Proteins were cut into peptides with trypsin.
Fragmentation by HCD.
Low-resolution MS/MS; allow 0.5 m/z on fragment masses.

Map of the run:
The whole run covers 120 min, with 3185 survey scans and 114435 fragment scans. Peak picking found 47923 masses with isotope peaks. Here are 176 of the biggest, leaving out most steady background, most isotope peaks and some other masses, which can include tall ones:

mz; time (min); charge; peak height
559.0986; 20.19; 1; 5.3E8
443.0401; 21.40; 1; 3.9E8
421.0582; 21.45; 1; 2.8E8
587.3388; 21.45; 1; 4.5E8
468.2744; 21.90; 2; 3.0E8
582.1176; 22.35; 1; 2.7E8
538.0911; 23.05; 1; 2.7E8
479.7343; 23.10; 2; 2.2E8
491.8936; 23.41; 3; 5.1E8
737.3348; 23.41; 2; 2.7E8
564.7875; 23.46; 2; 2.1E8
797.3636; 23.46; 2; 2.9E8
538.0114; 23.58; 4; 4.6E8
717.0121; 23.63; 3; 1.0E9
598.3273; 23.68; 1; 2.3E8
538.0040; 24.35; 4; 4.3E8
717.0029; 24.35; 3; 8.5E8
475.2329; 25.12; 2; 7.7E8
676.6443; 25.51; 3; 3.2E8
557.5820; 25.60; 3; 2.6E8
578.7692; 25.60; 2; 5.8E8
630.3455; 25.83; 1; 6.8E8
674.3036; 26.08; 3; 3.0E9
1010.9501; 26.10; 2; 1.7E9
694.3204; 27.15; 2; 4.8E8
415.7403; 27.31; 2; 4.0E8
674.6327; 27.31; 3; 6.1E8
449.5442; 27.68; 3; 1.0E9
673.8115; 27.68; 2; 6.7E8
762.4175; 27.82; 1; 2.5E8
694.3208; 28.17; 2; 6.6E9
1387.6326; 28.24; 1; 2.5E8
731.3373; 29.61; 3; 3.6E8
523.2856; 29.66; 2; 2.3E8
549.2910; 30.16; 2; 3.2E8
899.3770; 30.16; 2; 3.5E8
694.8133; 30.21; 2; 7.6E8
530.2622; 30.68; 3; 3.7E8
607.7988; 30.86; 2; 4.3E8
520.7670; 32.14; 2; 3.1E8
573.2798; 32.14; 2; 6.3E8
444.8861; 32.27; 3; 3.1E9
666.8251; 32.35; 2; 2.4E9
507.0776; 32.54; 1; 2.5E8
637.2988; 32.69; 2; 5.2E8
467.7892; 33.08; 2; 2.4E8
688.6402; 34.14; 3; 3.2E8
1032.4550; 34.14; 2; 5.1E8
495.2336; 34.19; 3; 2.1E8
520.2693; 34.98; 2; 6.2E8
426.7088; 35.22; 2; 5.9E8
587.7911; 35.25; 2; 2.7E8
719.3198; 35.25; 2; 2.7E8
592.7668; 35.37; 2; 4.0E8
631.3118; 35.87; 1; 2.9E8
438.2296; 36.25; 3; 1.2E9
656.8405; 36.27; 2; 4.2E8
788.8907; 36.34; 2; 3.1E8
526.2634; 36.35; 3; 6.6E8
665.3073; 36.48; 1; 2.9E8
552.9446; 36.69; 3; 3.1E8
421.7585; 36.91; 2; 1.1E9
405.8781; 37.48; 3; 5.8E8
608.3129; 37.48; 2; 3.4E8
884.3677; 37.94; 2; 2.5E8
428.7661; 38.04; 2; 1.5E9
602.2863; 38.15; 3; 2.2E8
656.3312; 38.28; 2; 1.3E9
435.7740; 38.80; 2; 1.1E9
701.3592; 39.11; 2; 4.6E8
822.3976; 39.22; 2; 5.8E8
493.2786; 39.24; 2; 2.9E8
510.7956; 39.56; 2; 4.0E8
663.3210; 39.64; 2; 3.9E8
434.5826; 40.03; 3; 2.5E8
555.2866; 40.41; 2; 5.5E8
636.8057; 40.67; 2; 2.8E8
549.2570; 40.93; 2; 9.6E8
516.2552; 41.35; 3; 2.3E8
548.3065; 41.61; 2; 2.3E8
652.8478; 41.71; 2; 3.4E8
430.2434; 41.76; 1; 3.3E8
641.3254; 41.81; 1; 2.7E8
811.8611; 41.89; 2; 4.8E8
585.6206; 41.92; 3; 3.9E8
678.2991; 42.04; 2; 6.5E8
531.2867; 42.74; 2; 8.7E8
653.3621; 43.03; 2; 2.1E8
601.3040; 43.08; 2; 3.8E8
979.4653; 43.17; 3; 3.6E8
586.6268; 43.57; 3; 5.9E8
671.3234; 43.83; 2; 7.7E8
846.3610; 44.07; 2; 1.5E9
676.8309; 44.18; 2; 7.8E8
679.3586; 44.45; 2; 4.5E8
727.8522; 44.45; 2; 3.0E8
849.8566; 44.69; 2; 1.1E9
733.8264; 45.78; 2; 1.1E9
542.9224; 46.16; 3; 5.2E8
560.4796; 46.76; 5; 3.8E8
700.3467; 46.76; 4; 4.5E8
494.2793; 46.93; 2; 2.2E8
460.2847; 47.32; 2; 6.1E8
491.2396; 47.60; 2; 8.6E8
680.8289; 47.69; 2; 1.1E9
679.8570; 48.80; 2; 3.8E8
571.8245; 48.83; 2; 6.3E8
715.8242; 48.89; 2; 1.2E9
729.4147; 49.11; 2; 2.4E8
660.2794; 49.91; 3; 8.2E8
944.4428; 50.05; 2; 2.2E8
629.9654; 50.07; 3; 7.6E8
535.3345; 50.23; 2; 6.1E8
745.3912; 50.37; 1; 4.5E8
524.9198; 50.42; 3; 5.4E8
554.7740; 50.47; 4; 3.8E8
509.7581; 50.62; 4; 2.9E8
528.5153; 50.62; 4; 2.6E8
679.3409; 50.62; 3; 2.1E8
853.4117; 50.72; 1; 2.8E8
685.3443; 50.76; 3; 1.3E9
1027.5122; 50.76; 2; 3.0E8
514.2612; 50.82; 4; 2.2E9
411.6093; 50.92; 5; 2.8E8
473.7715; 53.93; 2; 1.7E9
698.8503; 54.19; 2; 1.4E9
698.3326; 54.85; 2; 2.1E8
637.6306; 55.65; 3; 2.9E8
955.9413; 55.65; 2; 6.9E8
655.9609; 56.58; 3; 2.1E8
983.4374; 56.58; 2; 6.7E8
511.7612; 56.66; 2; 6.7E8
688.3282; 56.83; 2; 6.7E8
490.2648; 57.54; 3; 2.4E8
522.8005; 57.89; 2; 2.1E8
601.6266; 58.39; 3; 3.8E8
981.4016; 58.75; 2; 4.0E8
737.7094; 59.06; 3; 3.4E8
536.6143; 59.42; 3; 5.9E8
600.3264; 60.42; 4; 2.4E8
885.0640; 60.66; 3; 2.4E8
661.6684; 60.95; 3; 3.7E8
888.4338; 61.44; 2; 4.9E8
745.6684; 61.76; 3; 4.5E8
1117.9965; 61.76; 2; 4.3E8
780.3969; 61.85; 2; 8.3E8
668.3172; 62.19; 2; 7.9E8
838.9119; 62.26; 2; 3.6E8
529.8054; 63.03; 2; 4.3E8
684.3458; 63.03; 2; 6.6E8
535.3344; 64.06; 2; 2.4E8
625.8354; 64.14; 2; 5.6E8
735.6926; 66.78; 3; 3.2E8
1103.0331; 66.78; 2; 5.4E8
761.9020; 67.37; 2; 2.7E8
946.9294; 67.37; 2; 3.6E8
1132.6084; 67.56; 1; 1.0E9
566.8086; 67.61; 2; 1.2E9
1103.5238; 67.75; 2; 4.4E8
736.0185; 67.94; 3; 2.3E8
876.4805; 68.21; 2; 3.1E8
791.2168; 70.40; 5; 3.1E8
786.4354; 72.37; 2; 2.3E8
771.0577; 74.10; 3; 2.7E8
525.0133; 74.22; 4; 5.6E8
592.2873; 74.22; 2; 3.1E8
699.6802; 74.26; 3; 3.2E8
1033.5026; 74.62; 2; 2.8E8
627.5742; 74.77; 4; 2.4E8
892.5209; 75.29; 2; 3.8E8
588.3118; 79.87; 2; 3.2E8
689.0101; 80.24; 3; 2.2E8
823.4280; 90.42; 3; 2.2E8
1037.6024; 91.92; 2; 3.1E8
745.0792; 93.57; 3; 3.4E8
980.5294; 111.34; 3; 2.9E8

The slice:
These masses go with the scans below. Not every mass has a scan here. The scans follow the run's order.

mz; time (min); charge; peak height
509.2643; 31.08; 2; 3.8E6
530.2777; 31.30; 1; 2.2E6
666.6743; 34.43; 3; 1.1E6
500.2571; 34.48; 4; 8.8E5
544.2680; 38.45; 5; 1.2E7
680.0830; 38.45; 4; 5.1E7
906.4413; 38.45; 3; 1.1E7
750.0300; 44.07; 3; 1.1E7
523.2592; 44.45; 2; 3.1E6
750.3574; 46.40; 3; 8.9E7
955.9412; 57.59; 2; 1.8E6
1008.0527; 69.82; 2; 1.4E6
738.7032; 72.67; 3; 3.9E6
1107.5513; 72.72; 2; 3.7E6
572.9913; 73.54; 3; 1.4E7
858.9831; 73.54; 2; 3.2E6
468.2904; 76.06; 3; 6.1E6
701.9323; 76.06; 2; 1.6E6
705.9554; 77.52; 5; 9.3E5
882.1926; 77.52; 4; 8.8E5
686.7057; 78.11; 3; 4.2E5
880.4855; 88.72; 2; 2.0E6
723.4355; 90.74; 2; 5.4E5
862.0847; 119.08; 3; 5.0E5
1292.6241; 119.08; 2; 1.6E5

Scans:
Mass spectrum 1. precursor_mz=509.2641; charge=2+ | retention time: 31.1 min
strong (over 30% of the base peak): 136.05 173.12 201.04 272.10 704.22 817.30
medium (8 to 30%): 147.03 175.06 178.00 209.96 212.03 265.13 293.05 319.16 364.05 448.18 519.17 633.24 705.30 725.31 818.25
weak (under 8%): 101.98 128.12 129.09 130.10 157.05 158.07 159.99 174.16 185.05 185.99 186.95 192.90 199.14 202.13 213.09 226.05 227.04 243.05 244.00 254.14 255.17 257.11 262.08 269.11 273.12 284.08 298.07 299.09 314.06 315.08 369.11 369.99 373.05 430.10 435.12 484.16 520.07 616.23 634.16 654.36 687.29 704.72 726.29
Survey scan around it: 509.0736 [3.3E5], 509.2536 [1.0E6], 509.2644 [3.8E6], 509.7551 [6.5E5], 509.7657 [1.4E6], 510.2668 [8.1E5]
Ranked matches:
* SLLANAEGDK (0.99)
What each peak is:
173.12 a2
817.30 y8
704.22 y7
201.04 b2
319.16 y3
633.24 y6
519.17 y5
818.25 y8 M+1
448.18 y4
147.03 y1
430.10 y4-H2O
129.09 y1-H2O
314.06 b3
634.16 y6 M+1
262.08 y2
687.29 y7-NH3
616.23 y6-NH3
520.07 y5 M+1

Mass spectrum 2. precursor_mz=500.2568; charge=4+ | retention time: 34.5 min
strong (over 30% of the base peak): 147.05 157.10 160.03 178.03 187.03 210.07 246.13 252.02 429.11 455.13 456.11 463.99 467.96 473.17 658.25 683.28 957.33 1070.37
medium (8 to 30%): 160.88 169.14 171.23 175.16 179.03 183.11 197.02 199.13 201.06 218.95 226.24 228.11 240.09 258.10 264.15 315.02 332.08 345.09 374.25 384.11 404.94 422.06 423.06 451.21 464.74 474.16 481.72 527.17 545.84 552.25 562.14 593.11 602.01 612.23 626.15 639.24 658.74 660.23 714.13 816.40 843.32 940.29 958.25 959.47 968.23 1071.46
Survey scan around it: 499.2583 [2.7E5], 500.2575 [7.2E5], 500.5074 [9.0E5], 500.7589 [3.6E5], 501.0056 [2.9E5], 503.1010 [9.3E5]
Ranked matches:
* KENTPLLNC[Carbamidomethyl]ARPDQDVK (0.99)
What each peak is:
246.13 y2
147.05 y1
455.13 b4-H2O
1070.37 b9
683.28 b6
473.17 b4
187.03 b3++
429.11 y7++
658.25 y11++
228.11 y2-H2O
1071.46 b9 M+1
552.25 b5-H2O
240.09 b2-H2O
474.16 b4 M+1
258.10 b2
602.01 y10++

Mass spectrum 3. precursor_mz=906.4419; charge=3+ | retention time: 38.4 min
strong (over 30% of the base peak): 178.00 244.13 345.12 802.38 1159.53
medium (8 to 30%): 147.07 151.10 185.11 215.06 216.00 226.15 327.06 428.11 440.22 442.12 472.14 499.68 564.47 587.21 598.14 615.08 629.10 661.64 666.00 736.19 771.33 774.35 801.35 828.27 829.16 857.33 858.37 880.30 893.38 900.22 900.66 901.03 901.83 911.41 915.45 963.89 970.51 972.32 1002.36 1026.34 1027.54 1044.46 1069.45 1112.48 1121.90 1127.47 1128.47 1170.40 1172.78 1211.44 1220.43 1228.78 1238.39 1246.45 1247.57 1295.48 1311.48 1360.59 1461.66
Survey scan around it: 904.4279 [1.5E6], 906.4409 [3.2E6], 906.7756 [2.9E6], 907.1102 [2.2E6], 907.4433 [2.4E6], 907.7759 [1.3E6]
Ranked matches:
* KTSQLTDHSEETNSDELSKELTPK (0.99)
What each peak is:
244.13 y2
802.38 y7
1159.53 y10
345.12 y3
774.35 b7
1044.46 y9
901.83 b16++
911.41 b8
147.07 y1
1360.59 y12
915.45 y8
499.68 b9++
736.19 b13++
587.21 y5
1246.45 y11
1247.57 y11 M+1
900.66 prec-H2O+++
1127.47 b10
1002.36 b18++
1461.66 y13
1238.39 b11-H2O
972.32 y17++
564.47 b10++
440.22 y4-H2O
428.11 b4-NH3
828.27 b15-H2O++

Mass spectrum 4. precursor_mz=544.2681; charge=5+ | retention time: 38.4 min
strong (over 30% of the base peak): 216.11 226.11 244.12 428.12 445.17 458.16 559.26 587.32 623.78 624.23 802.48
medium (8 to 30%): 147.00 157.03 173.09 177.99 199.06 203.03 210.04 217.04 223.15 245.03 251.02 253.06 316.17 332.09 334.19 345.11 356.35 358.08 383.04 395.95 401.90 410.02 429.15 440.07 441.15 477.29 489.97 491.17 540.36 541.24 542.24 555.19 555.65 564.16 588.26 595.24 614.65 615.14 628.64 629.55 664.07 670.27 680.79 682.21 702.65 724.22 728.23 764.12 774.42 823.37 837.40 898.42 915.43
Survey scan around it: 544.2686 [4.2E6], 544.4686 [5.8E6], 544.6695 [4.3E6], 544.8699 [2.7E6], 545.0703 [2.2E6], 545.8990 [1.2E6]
Same neutral mass as scan 3, at another charge and at about the same time. Recurring here: scan 3's b7, y1, y2, y3, y5, y7 and y8.
Ranked matches:
* KTSQLTDHSEETNSDELSKELTPK (0.99)
What each peak is:
244.12 y2
802.48 y7
226.11 y2-H2O
428.12 b4-NH3
458.16 y4
623.78 y11++
445.17 b4
587.32 y5
147.00 y1
345.11 y3
774.42 b7
680.79 y12++
223.15 b4++
915.43 y8
837.40 b15++
401.90 y7++

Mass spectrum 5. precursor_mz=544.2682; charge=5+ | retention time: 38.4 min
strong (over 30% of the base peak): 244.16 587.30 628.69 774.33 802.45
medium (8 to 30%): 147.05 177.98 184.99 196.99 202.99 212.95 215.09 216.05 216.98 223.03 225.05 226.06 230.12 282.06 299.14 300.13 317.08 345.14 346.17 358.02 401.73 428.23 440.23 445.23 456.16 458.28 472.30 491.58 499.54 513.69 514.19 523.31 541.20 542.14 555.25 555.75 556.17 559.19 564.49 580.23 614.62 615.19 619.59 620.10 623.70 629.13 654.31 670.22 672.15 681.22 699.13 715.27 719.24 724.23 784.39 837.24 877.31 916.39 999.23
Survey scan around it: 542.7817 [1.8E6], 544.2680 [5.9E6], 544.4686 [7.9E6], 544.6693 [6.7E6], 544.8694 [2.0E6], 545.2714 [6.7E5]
Same precursor as scan 4 and at about the same time. The peaks in common include scan 4's b7, y1, y2, y3, y4, y5, y7 and y7++.
Ranked matches:
* KTSQLTDHSEETNSDELSKELTPK (0.99)
What each peak is:
244.16 y2
802.45 y7
774.33 b7
587.30 y5
628.69 b11++
345.14 y3
445.23 b4
147.05 y1
440.23 y4-H2O
458.28 y4
299.14 b3-H2O
401.73 y7++
230.12 b2
784.39 y7-H2O
564.49 b10++
428.23 b4-NH3
317.08 b3

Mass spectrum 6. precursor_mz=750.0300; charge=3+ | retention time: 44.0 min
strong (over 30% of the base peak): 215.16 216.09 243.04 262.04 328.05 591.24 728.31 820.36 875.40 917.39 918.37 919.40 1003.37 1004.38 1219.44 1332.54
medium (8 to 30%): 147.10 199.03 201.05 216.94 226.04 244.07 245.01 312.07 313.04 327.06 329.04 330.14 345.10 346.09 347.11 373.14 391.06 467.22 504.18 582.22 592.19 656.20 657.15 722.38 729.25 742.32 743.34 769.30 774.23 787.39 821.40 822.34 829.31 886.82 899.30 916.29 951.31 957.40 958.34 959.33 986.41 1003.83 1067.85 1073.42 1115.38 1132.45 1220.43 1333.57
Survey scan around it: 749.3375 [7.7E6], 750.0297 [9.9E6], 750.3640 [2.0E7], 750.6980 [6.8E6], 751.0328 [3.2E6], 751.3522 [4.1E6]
Ranked matches:
* IESQENSKLSQEFHSLEDK (0.99)
What each peak is:
215.16 a2
591.24 y5
243.04 b2
1219.44 y10
262.04 y2
1332.54 y11
728.31 y6
1004.38 y8
1003.37 y17++
875.40 y7
820.36 b14-H2O++
1333.57 y11 M+1
147.10 y1
245.01 y2-NH3
1067.85 y18++
504.18 y4
330.14 b3
391.06 y3
986.41 y8-H2O
729.25 y6 M+1
899.30 b8-NH3
829.31 b14++
886.82 y15-H2O++
592.19 y5 M+1
1115.38 y9-NH3
916.29 b8
1132.45 y9
1220.43 y10 M+1
582.22 b15+++
312.07 b3-H2O
774.23 y13++

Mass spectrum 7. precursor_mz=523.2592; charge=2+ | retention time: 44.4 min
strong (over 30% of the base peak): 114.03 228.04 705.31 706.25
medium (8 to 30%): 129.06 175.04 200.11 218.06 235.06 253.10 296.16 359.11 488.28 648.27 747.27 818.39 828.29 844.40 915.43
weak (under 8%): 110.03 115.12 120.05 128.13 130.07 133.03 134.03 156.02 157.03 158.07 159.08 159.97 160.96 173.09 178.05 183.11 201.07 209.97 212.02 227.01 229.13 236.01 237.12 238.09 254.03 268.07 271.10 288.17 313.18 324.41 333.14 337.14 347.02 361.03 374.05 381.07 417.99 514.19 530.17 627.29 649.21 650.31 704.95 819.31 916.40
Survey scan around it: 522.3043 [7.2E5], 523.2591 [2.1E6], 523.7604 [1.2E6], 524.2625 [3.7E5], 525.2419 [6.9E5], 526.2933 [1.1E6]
Ranked matches:
* [Acetyl]-ANLGC[Carbamidomethyl]EALR (0.99)
What each peak is:
705.31 y6
228.04 b2
706.25 y6 M+1
114.03 b1
648.27 y5
175.04 y1
818.39 y7
200.11 a2
488.28 y4
359.11 y3
915.43 y8-NH3
288.17 y2
209.97 b2-H2O
530.17 a5
649.21 y5 M+1
313.18 a3
916.40 y8-NH3 M+1
381.07 b4-NH3
819.31 y7 M+1
271.10 y2-NH3

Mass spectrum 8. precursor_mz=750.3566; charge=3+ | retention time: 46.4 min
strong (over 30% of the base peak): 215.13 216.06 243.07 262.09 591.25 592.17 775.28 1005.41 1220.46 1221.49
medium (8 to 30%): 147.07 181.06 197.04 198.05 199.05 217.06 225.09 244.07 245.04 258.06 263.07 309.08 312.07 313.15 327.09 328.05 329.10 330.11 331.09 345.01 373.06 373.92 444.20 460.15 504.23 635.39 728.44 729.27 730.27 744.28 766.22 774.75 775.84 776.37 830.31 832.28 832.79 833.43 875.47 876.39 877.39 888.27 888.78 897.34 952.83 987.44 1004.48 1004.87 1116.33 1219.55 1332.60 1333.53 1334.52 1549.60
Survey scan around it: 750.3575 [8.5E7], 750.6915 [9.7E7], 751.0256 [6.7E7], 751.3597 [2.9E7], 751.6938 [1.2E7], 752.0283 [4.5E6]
Relative to scan 6, this peptide measures about 0.98 Da heavier. Recurring here: that scan's b2, y1, y2, y4, y5, y6, y7 and y8.
Ranked matches:
* IESQENSKLSQ[Deamidated]EFHSLEDK (0.60)
* IESQEN[Deamidated]SKLSQEFHSLEDK (0.25)
* something unlisted (0.15)
What each peak is (first sequence):
215.13 a2
243.07 b2
1220.46 y10
775.28 y13++
262.09 y2
591.25 y5
1334.52 y11 M+1
1333.53 y11
728.44 y6
147.07 y1
832.28 y14++
1004.48 y8
875.47 y7
504.23 y4
830.31 b14++
225.09 b2-H2O
744.28 prec-H2O+++
312.07 b3-H2O
987.44 y8-NH3

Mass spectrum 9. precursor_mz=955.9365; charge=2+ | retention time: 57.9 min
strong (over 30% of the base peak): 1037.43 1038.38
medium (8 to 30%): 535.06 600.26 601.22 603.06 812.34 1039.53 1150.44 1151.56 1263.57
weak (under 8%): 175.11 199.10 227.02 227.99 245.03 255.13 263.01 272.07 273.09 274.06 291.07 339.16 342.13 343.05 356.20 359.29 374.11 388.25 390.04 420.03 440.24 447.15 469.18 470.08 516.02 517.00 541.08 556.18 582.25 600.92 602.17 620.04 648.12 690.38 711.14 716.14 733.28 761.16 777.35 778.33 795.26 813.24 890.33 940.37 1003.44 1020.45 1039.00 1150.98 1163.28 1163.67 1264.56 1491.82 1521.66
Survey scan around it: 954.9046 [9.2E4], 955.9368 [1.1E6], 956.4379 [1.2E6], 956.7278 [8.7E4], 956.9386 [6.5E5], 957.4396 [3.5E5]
Ranked matches: no reliable match

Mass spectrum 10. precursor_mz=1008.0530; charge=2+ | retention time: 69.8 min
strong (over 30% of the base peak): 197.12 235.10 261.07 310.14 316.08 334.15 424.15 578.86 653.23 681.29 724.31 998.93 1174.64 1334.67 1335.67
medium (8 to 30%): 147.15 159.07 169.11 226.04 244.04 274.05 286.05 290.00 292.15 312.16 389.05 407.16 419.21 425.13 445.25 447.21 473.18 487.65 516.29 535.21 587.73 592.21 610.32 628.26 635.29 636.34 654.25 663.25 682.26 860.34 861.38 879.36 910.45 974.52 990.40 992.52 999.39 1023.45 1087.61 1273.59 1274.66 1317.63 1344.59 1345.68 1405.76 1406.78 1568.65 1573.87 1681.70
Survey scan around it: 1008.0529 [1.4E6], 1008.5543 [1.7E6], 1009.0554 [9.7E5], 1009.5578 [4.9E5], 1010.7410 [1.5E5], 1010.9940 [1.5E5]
Ranked matches:
* HPVLYAPTILSVATQYNK (0.99)
What each peak is:
235.10 b2
316.08 b3-H2O
1334.67 y12
724.31 y6
681.29 b6
1174.64 b11-H2O
261.07 y2
653.23 y5
1335.67 y12 M+1
998.93 prec-H2O++
424.15 y3
334.15 b3
610.32 b5
992.52 b9
663.25 b6-H2O
447.21 b4
974.52 b9-H2O
861.38 b8-H2O
910.45 y8
535.21 y4-NH3
1273.59 b12-H2O
682.26 b6 M+1
1087.61 b10-H2O
1568.65 y14
1406.78 y13 M+1
1405.76 y13
147.15 y1
635.29 y5-H2O
879.36 b8
1573.87 b15-H2O
407.16 y3-NH3
654.25 y5 M+1
419.21 a4
592.21 b5-H2O
1317.63 y12-NH3
1023.45 y9
1274.66 b12-H2O M+1
244.04 y2-NH3

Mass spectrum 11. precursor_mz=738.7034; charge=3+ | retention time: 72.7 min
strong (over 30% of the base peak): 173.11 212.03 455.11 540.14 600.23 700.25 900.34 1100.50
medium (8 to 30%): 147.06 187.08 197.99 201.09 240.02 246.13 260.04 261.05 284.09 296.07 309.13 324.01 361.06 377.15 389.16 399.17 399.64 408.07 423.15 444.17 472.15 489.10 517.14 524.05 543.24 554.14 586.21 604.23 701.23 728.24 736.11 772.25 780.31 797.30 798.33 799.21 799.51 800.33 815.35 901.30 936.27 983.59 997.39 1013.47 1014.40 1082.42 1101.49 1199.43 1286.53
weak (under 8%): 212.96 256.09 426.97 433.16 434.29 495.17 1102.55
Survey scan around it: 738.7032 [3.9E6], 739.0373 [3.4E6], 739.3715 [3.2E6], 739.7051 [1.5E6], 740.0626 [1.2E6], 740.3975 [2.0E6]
Ranked matches:
* SLPNPYQQSVSLTVC[Carbamidomethyl]YMVK (0.99)
What each peak is:
173.11 a2
900.34 y7
700.25 y5
1100.50 y9
540.14 y4
600.23 y10++
201.09 b2
377.15 y3
799.21 y6
147.06 y1
246.13 y2
1101.49 y9 M+1
701.23 y5 M+1
1013.47 y8
1286.53 y11
901.30 y7 M+1
997.39 b9-H2O
772.25 y13++ or a7
1199.43 y10

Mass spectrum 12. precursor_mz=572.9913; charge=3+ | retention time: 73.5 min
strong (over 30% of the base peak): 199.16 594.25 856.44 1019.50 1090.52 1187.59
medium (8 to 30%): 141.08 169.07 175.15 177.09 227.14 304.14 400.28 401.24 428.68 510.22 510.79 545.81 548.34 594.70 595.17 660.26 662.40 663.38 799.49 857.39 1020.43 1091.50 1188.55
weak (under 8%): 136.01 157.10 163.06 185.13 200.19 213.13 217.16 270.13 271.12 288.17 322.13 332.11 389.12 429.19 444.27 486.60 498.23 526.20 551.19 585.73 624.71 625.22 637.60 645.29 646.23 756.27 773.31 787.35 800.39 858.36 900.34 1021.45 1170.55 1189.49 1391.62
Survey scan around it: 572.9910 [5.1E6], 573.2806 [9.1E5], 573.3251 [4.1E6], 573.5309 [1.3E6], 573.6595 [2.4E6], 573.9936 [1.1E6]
Ranked matches:
* LIVGFPAYGHNFILR (0.99)
What each peak is:
199.16 a2
856.44 y7
1019.50 y8
594.25 y10++
1187.59 y10
1090.52 y9
227.14 b2
799.49 y6
662.40 y5
1188.55 y10 M+1
510.22 y8++
175.15 y1
545.81 y9++
1091.50 y9 M+1
1020.43 y8 M+1
857.39 y7 M+1
400.28 y6++
548.34 y4
428.68 y7++
401.24 y3
663.38 y5 M+1
288.17 y2
136.01 imm. Y
157.10 y1-H2O
800.39 y6 M+1
270.13 y2-H2O
645.29 y5-NH3
1391.62 y12
1170.55 y10-NH3

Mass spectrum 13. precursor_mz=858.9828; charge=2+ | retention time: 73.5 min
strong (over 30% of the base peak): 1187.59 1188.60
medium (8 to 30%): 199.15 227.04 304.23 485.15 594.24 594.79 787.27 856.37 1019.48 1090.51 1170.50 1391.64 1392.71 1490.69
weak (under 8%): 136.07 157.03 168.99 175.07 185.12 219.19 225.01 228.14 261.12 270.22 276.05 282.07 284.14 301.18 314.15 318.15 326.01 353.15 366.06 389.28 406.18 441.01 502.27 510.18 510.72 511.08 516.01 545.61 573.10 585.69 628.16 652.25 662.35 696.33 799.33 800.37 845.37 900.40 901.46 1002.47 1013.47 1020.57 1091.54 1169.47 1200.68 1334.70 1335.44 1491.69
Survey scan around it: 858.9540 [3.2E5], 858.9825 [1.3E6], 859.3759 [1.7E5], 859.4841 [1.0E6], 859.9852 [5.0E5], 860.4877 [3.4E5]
The same neutral mass as scan 12, at another charge and at about the same time. The peaks in common include scan 12's y6, y7, y8, y8++, y9, y10, y10++ and y12.
Ranked matches:
* LIVGFPAYGHNFILR (0.99)
What each peak is:
1187.59 y10
1188.60 y10 M+1
199.15 a2
1391.64 y12
594.24 y10++
1019.48 y8
1090.51 y9
1490.69 y13
1392.71 y12 M+1
856.37 y7
227.04 b2
1170.50 y10-NH3
1091.54 y9 M+1
1020.57 y8 M+1
799.33 y6
502.27 a5
900.40 b9-H2O
1334.70 y11
1491.69 y13 M+1
175.07 y1
662.35 y5
136.07 imm. Y
696.33 y12++
1002.47 y8-NH3
1169.47 b11
326.01 b3
510.18 y8++
157.03 y1-H2O

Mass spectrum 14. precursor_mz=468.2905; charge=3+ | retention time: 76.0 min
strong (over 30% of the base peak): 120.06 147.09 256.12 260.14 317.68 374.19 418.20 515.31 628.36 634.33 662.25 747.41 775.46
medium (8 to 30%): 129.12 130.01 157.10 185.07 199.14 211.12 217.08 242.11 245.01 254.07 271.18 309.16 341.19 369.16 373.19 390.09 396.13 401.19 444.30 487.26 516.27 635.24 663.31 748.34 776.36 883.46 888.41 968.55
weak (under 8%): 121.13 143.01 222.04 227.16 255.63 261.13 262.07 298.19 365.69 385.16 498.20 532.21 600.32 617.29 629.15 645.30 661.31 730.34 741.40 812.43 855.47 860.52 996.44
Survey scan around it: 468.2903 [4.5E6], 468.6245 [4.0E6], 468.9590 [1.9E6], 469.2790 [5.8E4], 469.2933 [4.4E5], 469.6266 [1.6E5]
Ranked matches:
* FNRPFLIAAILK (0.99)
What each peak is:
120.06 imm. F
662.25 b5
634.33 a5
260.14 y2
775.46 b6
515.31 y5
147.09 y1
418.20 b3
628.36 y6 or y11++
129.12 y1-H2O
444.30 y4
663.31 b5 M+1
373.19 y3
487.26 a4
776.36 b6 M+1
242.11 y2-H2O
968.55 y9-NH3
516.27 y5 M+1
390.09 a3
245.01 b2-NH3
401.19 b3-NH3
888.41 b7 or y8
741.40 y7
645.30 b5-NH3
262.07 b2

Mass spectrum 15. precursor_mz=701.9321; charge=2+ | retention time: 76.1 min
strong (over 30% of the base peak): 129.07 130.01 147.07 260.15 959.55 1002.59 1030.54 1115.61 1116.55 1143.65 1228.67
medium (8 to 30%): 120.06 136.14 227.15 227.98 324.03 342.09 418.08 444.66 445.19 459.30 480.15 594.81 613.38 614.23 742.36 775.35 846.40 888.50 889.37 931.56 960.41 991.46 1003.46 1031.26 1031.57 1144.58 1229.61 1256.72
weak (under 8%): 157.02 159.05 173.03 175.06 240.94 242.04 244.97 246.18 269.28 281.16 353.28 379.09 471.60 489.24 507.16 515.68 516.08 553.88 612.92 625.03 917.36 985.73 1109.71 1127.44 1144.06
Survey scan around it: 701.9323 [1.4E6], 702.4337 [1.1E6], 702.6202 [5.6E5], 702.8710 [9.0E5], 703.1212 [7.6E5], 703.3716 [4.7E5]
The same neutral mass as scan 14, at another charge and at about the same time. The peaks in common include scan 14's b3, b6, y1 and y2.
Ranked matches:
* FNRPFLIAAILK (0.99)
What each peak is:
1030.54 b9
147.07 y1
129.07 y1-H2O
1143.65 b10
260.15 y2
959.55 b8
418.08 b3
444.66 y8++ or b7++
888.50 b7 or y8
1256.72 b11
775.35 b6
931.56 a8
960.41 b8 M+1
244.97 b2-NH3
985.73 y9

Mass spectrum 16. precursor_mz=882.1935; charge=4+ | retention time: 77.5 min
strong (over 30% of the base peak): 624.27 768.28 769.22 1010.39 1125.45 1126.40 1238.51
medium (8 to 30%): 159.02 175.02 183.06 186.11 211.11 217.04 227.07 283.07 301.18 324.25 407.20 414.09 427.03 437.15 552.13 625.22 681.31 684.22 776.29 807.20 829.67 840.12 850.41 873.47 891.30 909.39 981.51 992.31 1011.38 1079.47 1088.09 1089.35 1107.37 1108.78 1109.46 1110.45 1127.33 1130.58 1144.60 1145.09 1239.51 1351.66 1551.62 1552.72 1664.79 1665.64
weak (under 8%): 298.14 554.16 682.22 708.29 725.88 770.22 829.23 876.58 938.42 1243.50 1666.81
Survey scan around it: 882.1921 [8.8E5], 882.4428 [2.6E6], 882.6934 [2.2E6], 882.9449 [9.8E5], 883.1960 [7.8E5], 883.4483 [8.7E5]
Ranked matches:
* DGKPLLPEAEEKPKPLSESELIDELSEDFDR (0.99)
What each peak is:
1125.45 y9
768.28 y6
624.27 b6
1238.51 y10
1126.40 y9 M+1
1010.39 y8
769.22 y6 M+1
283.07 b3-H2O
175.02 y1
1088.09 b20++
681.31 y5
437.15 y3
552.13 y4
1011.38 y8 M+1
1239.51 y10 M+1
850.41 b8
625.22 b6 M+1
301.18 b3
1107.37 y9-H2O
1145.09 b21++
992.31 b27+++ or y8-H2O
1351.66 y11
708.29 y18+++
682.22 y5 M+1
725.88 b20+++
554.16 y9-H2O++

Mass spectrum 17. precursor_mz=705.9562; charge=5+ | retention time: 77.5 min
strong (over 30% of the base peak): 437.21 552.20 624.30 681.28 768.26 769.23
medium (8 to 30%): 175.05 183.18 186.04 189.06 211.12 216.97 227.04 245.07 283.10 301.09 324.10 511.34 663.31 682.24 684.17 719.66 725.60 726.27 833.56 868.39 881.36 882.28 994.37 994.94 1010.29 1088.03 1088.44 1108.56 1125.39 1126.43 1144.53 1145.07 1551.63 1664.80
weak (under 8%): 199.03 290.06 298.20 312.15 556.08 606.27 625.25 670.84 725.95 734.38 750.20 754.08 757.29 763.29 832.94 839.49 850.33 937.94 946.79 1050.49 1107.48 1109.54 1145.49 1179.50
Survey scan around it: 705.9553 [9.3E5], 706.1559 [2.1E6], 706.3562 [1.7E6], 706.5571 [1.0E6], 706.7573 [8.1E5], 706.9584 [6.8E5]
The same neutral mass as scan 16, at another charge and at about the same time. Shared peaks include that scan's b20++, y1, y3, y4, y5, y6, y8 and y9.
Ranked matches:
* DGKPLLPEAEEKPKPLSESELIDELSEDFDR (0.99)
What each peak is:
768.26 y6
552.20 y4
624.30 b6
681.28 y5
437.21 y3
769.23 y6 M+1
175.05 y1
283.10 b3-H2O
881.36 y7
1088.44 b20++
1125.39 y9
1144.53 b21++
663.31 y5-H2O
1010.29 y8
882.28 y7 M+1
1126.43 y9 M+1
511.34 b5
682.24 y5 M+1
301.09 b3
750.20 y6-H2O
839.49 b23+++
606.27 b6-H2O
625.25 b6 M+1
1179.50 b11
850.33 b8
290.06 y2
1107.48 y9-H2O
1050.49 b10

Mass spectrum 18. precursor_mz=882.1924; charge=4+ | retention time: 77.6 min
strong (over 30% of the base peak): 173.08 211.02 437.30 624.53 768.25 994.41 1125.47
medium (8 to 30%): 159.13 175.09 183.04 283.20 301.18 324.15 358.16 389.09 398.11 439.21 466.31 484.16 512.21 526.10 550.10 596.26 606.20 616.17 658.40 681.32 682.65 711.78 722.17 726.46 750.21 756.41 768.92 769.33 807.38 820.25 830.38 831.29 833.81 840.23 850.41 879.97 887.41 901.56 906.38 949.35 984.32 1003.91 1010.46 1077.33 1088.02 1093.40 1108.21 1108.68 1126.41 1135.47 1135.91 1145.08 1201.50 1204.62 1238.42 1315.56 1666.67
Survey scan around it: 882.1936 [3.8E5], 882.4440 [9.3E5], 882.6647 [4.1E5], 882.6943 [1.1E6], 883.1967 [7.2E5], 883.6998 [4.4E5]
Same neutral mass as scan 17, at another charge and at about the same time. The peaks in common include that scan's b8, b20++, y1, y3, y5, y6, y8 and y9.
Ranked matches:
* DGKPLLPEAEEKPKPLSESELIDELSEDFDR (0.99)
What each peak is:
1125.47 y9
768.25 y6
624.53 b6
173.08 b2
437.30 y3
1238.42 y10
1010.46 y8
1201.50 b22++
398.11 b4
1126.41 y9 M+1
681.32 y5
526.10 b10++
175.09 y1
1088.02 b20++
301.18 b3
1145.08 b21++
949.35 y16++ or b26+++
283.20 b3-H2O
850.41 b8

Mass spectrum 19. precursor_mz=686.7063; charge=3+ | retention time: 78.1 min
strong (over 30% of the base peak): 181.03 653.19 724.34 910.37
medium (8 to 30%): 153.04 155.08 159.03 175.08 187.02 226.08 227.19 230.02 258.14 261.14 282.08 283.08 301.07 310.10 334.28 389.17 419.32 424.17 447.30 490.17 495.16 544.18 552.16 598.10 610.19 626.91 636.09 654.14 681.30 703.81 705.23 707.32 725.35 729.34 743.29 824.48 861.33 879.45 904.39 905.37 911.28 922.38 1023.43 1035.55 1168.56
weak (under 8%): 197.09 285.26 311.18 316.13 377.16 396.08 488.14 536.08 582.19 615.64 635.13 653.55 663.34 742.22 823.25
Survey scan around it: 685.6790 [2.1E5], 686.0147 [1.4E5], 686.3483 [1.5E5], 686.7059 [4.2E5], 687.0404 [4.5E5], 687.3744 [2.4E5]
Ranked matches: not identified

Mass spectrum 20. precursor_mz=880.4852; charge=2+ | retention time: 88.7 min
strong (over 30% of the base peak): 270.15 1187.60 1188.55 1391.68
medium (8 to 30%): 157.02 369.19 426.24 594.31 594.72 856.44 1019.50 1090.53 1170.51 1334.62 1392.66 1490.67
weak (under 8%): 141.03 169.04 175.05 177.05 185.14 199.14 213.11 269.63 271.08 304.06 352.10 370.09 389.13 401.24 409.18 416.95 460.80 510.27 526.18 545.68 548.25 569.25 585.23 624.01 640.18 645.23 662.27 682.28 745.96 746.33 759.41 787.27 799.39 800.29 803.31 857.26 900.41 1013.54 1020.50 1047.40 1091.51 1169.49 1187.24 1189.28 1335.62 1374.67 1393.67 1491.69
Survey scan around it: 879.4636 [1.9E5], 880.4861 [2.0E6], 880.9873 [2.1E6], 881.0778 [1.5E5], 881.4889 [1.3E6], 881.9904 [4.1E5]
Relative to scan 12, this peptide measures about 43.00 Da heavier. The peaks in common include scan 12's y6, y7, y8, y8++, y9, y10, y10++ and y12. Shifted by that mass: scan 12's b2 to 270.15.
Ranked matches:
* [Carbamyl]-LIVGFPAYGHNFILR (0.90)
What each peak is:
1187.60 y10
270.15 b2
1188.55 y10 M+1
1391.68 y12
157.02 b1
1392.66 y12 M+1
856.44 y7
369.19 b3
426.24 b4
1019.50 y8
594.31 y10++
1090.53 y9
1490.67 y13
1170.51 y10-NH3
1334.62 y11
799.39 y6
175.05 y1
1491.69 y13 M+1
857.26 y7 M+1
662.27 y5
1335.62 y11 M+1
510.27 y8++
370.09 b3 M+1
401.24 y3
1020.50 y8 M+1
1091.51 y9 M+1
548.25 y4
645.23 y5-NH3
409.18 b4-NH3
1374.67 y12-NH3
800.29 y6 M+1
745.96 y13++

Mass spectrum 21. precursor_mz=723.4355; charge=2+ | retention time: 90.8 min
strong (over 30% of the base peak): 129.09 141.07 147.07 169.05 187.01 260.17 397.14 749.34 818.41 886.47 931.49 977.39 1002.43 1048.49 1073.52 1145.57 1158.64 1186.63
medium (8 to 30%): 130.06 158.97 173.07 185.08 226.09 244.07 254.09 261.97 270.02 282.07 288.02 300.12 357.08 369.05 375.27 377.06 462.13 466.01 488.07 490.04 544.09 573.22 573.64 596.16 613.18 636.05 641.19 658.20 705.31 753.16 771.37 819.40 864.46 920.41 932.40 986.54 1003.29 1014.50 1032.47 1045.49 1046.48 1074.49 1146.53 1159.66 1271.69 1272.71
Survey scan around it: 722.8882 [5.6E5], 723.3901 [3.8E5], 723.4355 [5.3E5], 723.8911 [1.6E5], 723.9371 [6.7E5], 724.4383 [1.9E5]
Ranked matches:
* [Carbamyl]-FNRPFLIAAILK (0.45)
* something unlisted (0.55)
What each peak is:
129.09 y1-H2O
1073.52 b9
818.41 b6
1002.43 b8
260.17 y2
147.07 y1
931.49 b7
1186.63 b10
1074.49 b9 M+1
705.31 b5
932.40 b7 M+1
1271.69 a11
288.02 b2-NH3
1003.29 b8 M+1
819.40 b6 M+1

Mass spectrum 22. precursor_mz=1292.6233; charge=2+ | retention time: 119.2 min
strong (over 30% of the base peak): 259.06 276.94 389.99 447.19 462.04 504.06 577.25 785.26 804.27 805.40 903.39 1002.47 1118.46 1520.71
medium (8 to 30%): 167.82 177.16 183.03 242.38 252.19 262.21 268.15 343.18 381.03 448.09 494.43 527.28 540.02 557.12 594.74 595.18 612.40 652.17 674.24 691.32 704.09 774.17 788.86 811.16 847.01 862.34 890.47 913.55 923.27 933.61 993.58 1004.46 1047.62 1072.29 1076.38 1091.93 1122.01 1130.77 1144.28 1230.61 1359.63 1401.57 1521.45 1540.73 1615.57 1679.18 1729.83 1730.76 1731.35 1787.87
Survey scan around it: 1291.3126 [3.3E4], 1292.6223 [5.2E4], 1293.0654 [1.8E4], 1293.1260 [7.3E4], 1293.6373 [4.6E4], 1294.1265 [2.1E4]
Ranked matches:
* [Acetyl]-SFLGGFFGPIC[Carbamidomethyl]EIDVVLNDGETR (0.99)
What each peak is:
504.06 b5
447.19 b4
259.06 b2-H2O
903.39 y8
462.04 y4
804.27 y7
1002.47 y9
389.99 b3
276.94 b2
577.25 y5
674.24 y6-NH3
1230.61 y11
1729.83 y15
691.32 y6
1359.63 y12
1730.76 y15 M+1
448.09 b4 M+1

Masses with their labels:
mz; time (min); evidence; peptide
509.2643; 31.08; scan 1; SLLANAEGDK
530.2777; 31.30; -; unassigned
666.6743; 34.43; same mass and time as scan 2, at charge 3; KENTPLLNC[Carbamidomethyl]ARPDQDVK
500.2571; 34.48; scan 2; KENTPLLNC[Carbamidomethyl]ARPDQDVK
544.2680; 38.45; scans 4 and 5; KTSQLTDHSEETNSDELSKELTPK
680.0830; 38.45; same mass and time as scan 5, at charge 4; KTSQLTDHSEETNSDELSKELTPK
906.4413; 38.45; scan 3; KTSQLTDHSEETNSDELSKELTPK
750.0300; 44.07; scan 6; IESQENSKLSQEFHSLEDK
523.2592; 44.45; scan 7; [Acetyl]-ANLGC[Carbamidomethyl]EALR
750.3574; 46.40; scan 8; IESQENSKLSQ[Deamidated]EFHSLEDK (site uncertain)
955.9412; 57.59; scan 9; unassigned
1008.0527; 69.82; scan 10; HPVLYAPTILSVATQYNK
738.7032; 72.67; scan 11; SLPNPYQQSVSLTVC[Carbamidomethyl]YMVK
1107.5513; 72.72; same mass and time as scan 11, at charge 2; SLPNPYQQSVSLTVC[Carbamidomethyl]YMVK
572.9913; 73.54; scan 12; LIVGFPAYGHNFILR
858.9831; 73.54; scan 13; LIVGFPAYGHNFILR
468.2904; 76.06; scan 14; FNRPFLIAAILK
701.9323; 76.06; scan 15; FNRPFLIAAILK
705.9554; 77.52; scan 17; DGKPLLPEAEEKPKPLSESELIDELSEDFDR
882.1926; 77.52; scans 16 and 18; DGKPLLPEAEEKPKPLSESELIDELSEDFDR
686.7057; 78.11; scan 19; unassigned
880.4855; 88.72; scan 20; [Carbamyl]-LIVGFPAYGHNFILR
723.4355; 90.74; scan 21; [Carbamyl]-FNRPFLIAAILK (only a guess)
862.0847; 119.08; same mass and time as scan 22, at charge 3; [Acetyl]-SFLGGFFGPIC[Carbamidomethyl]EIDVVLNDGETR
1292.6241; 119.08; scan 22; [Acetyl]-SFLGGFFGPIC[Carbamidomethyl]EIDVVLNDGETR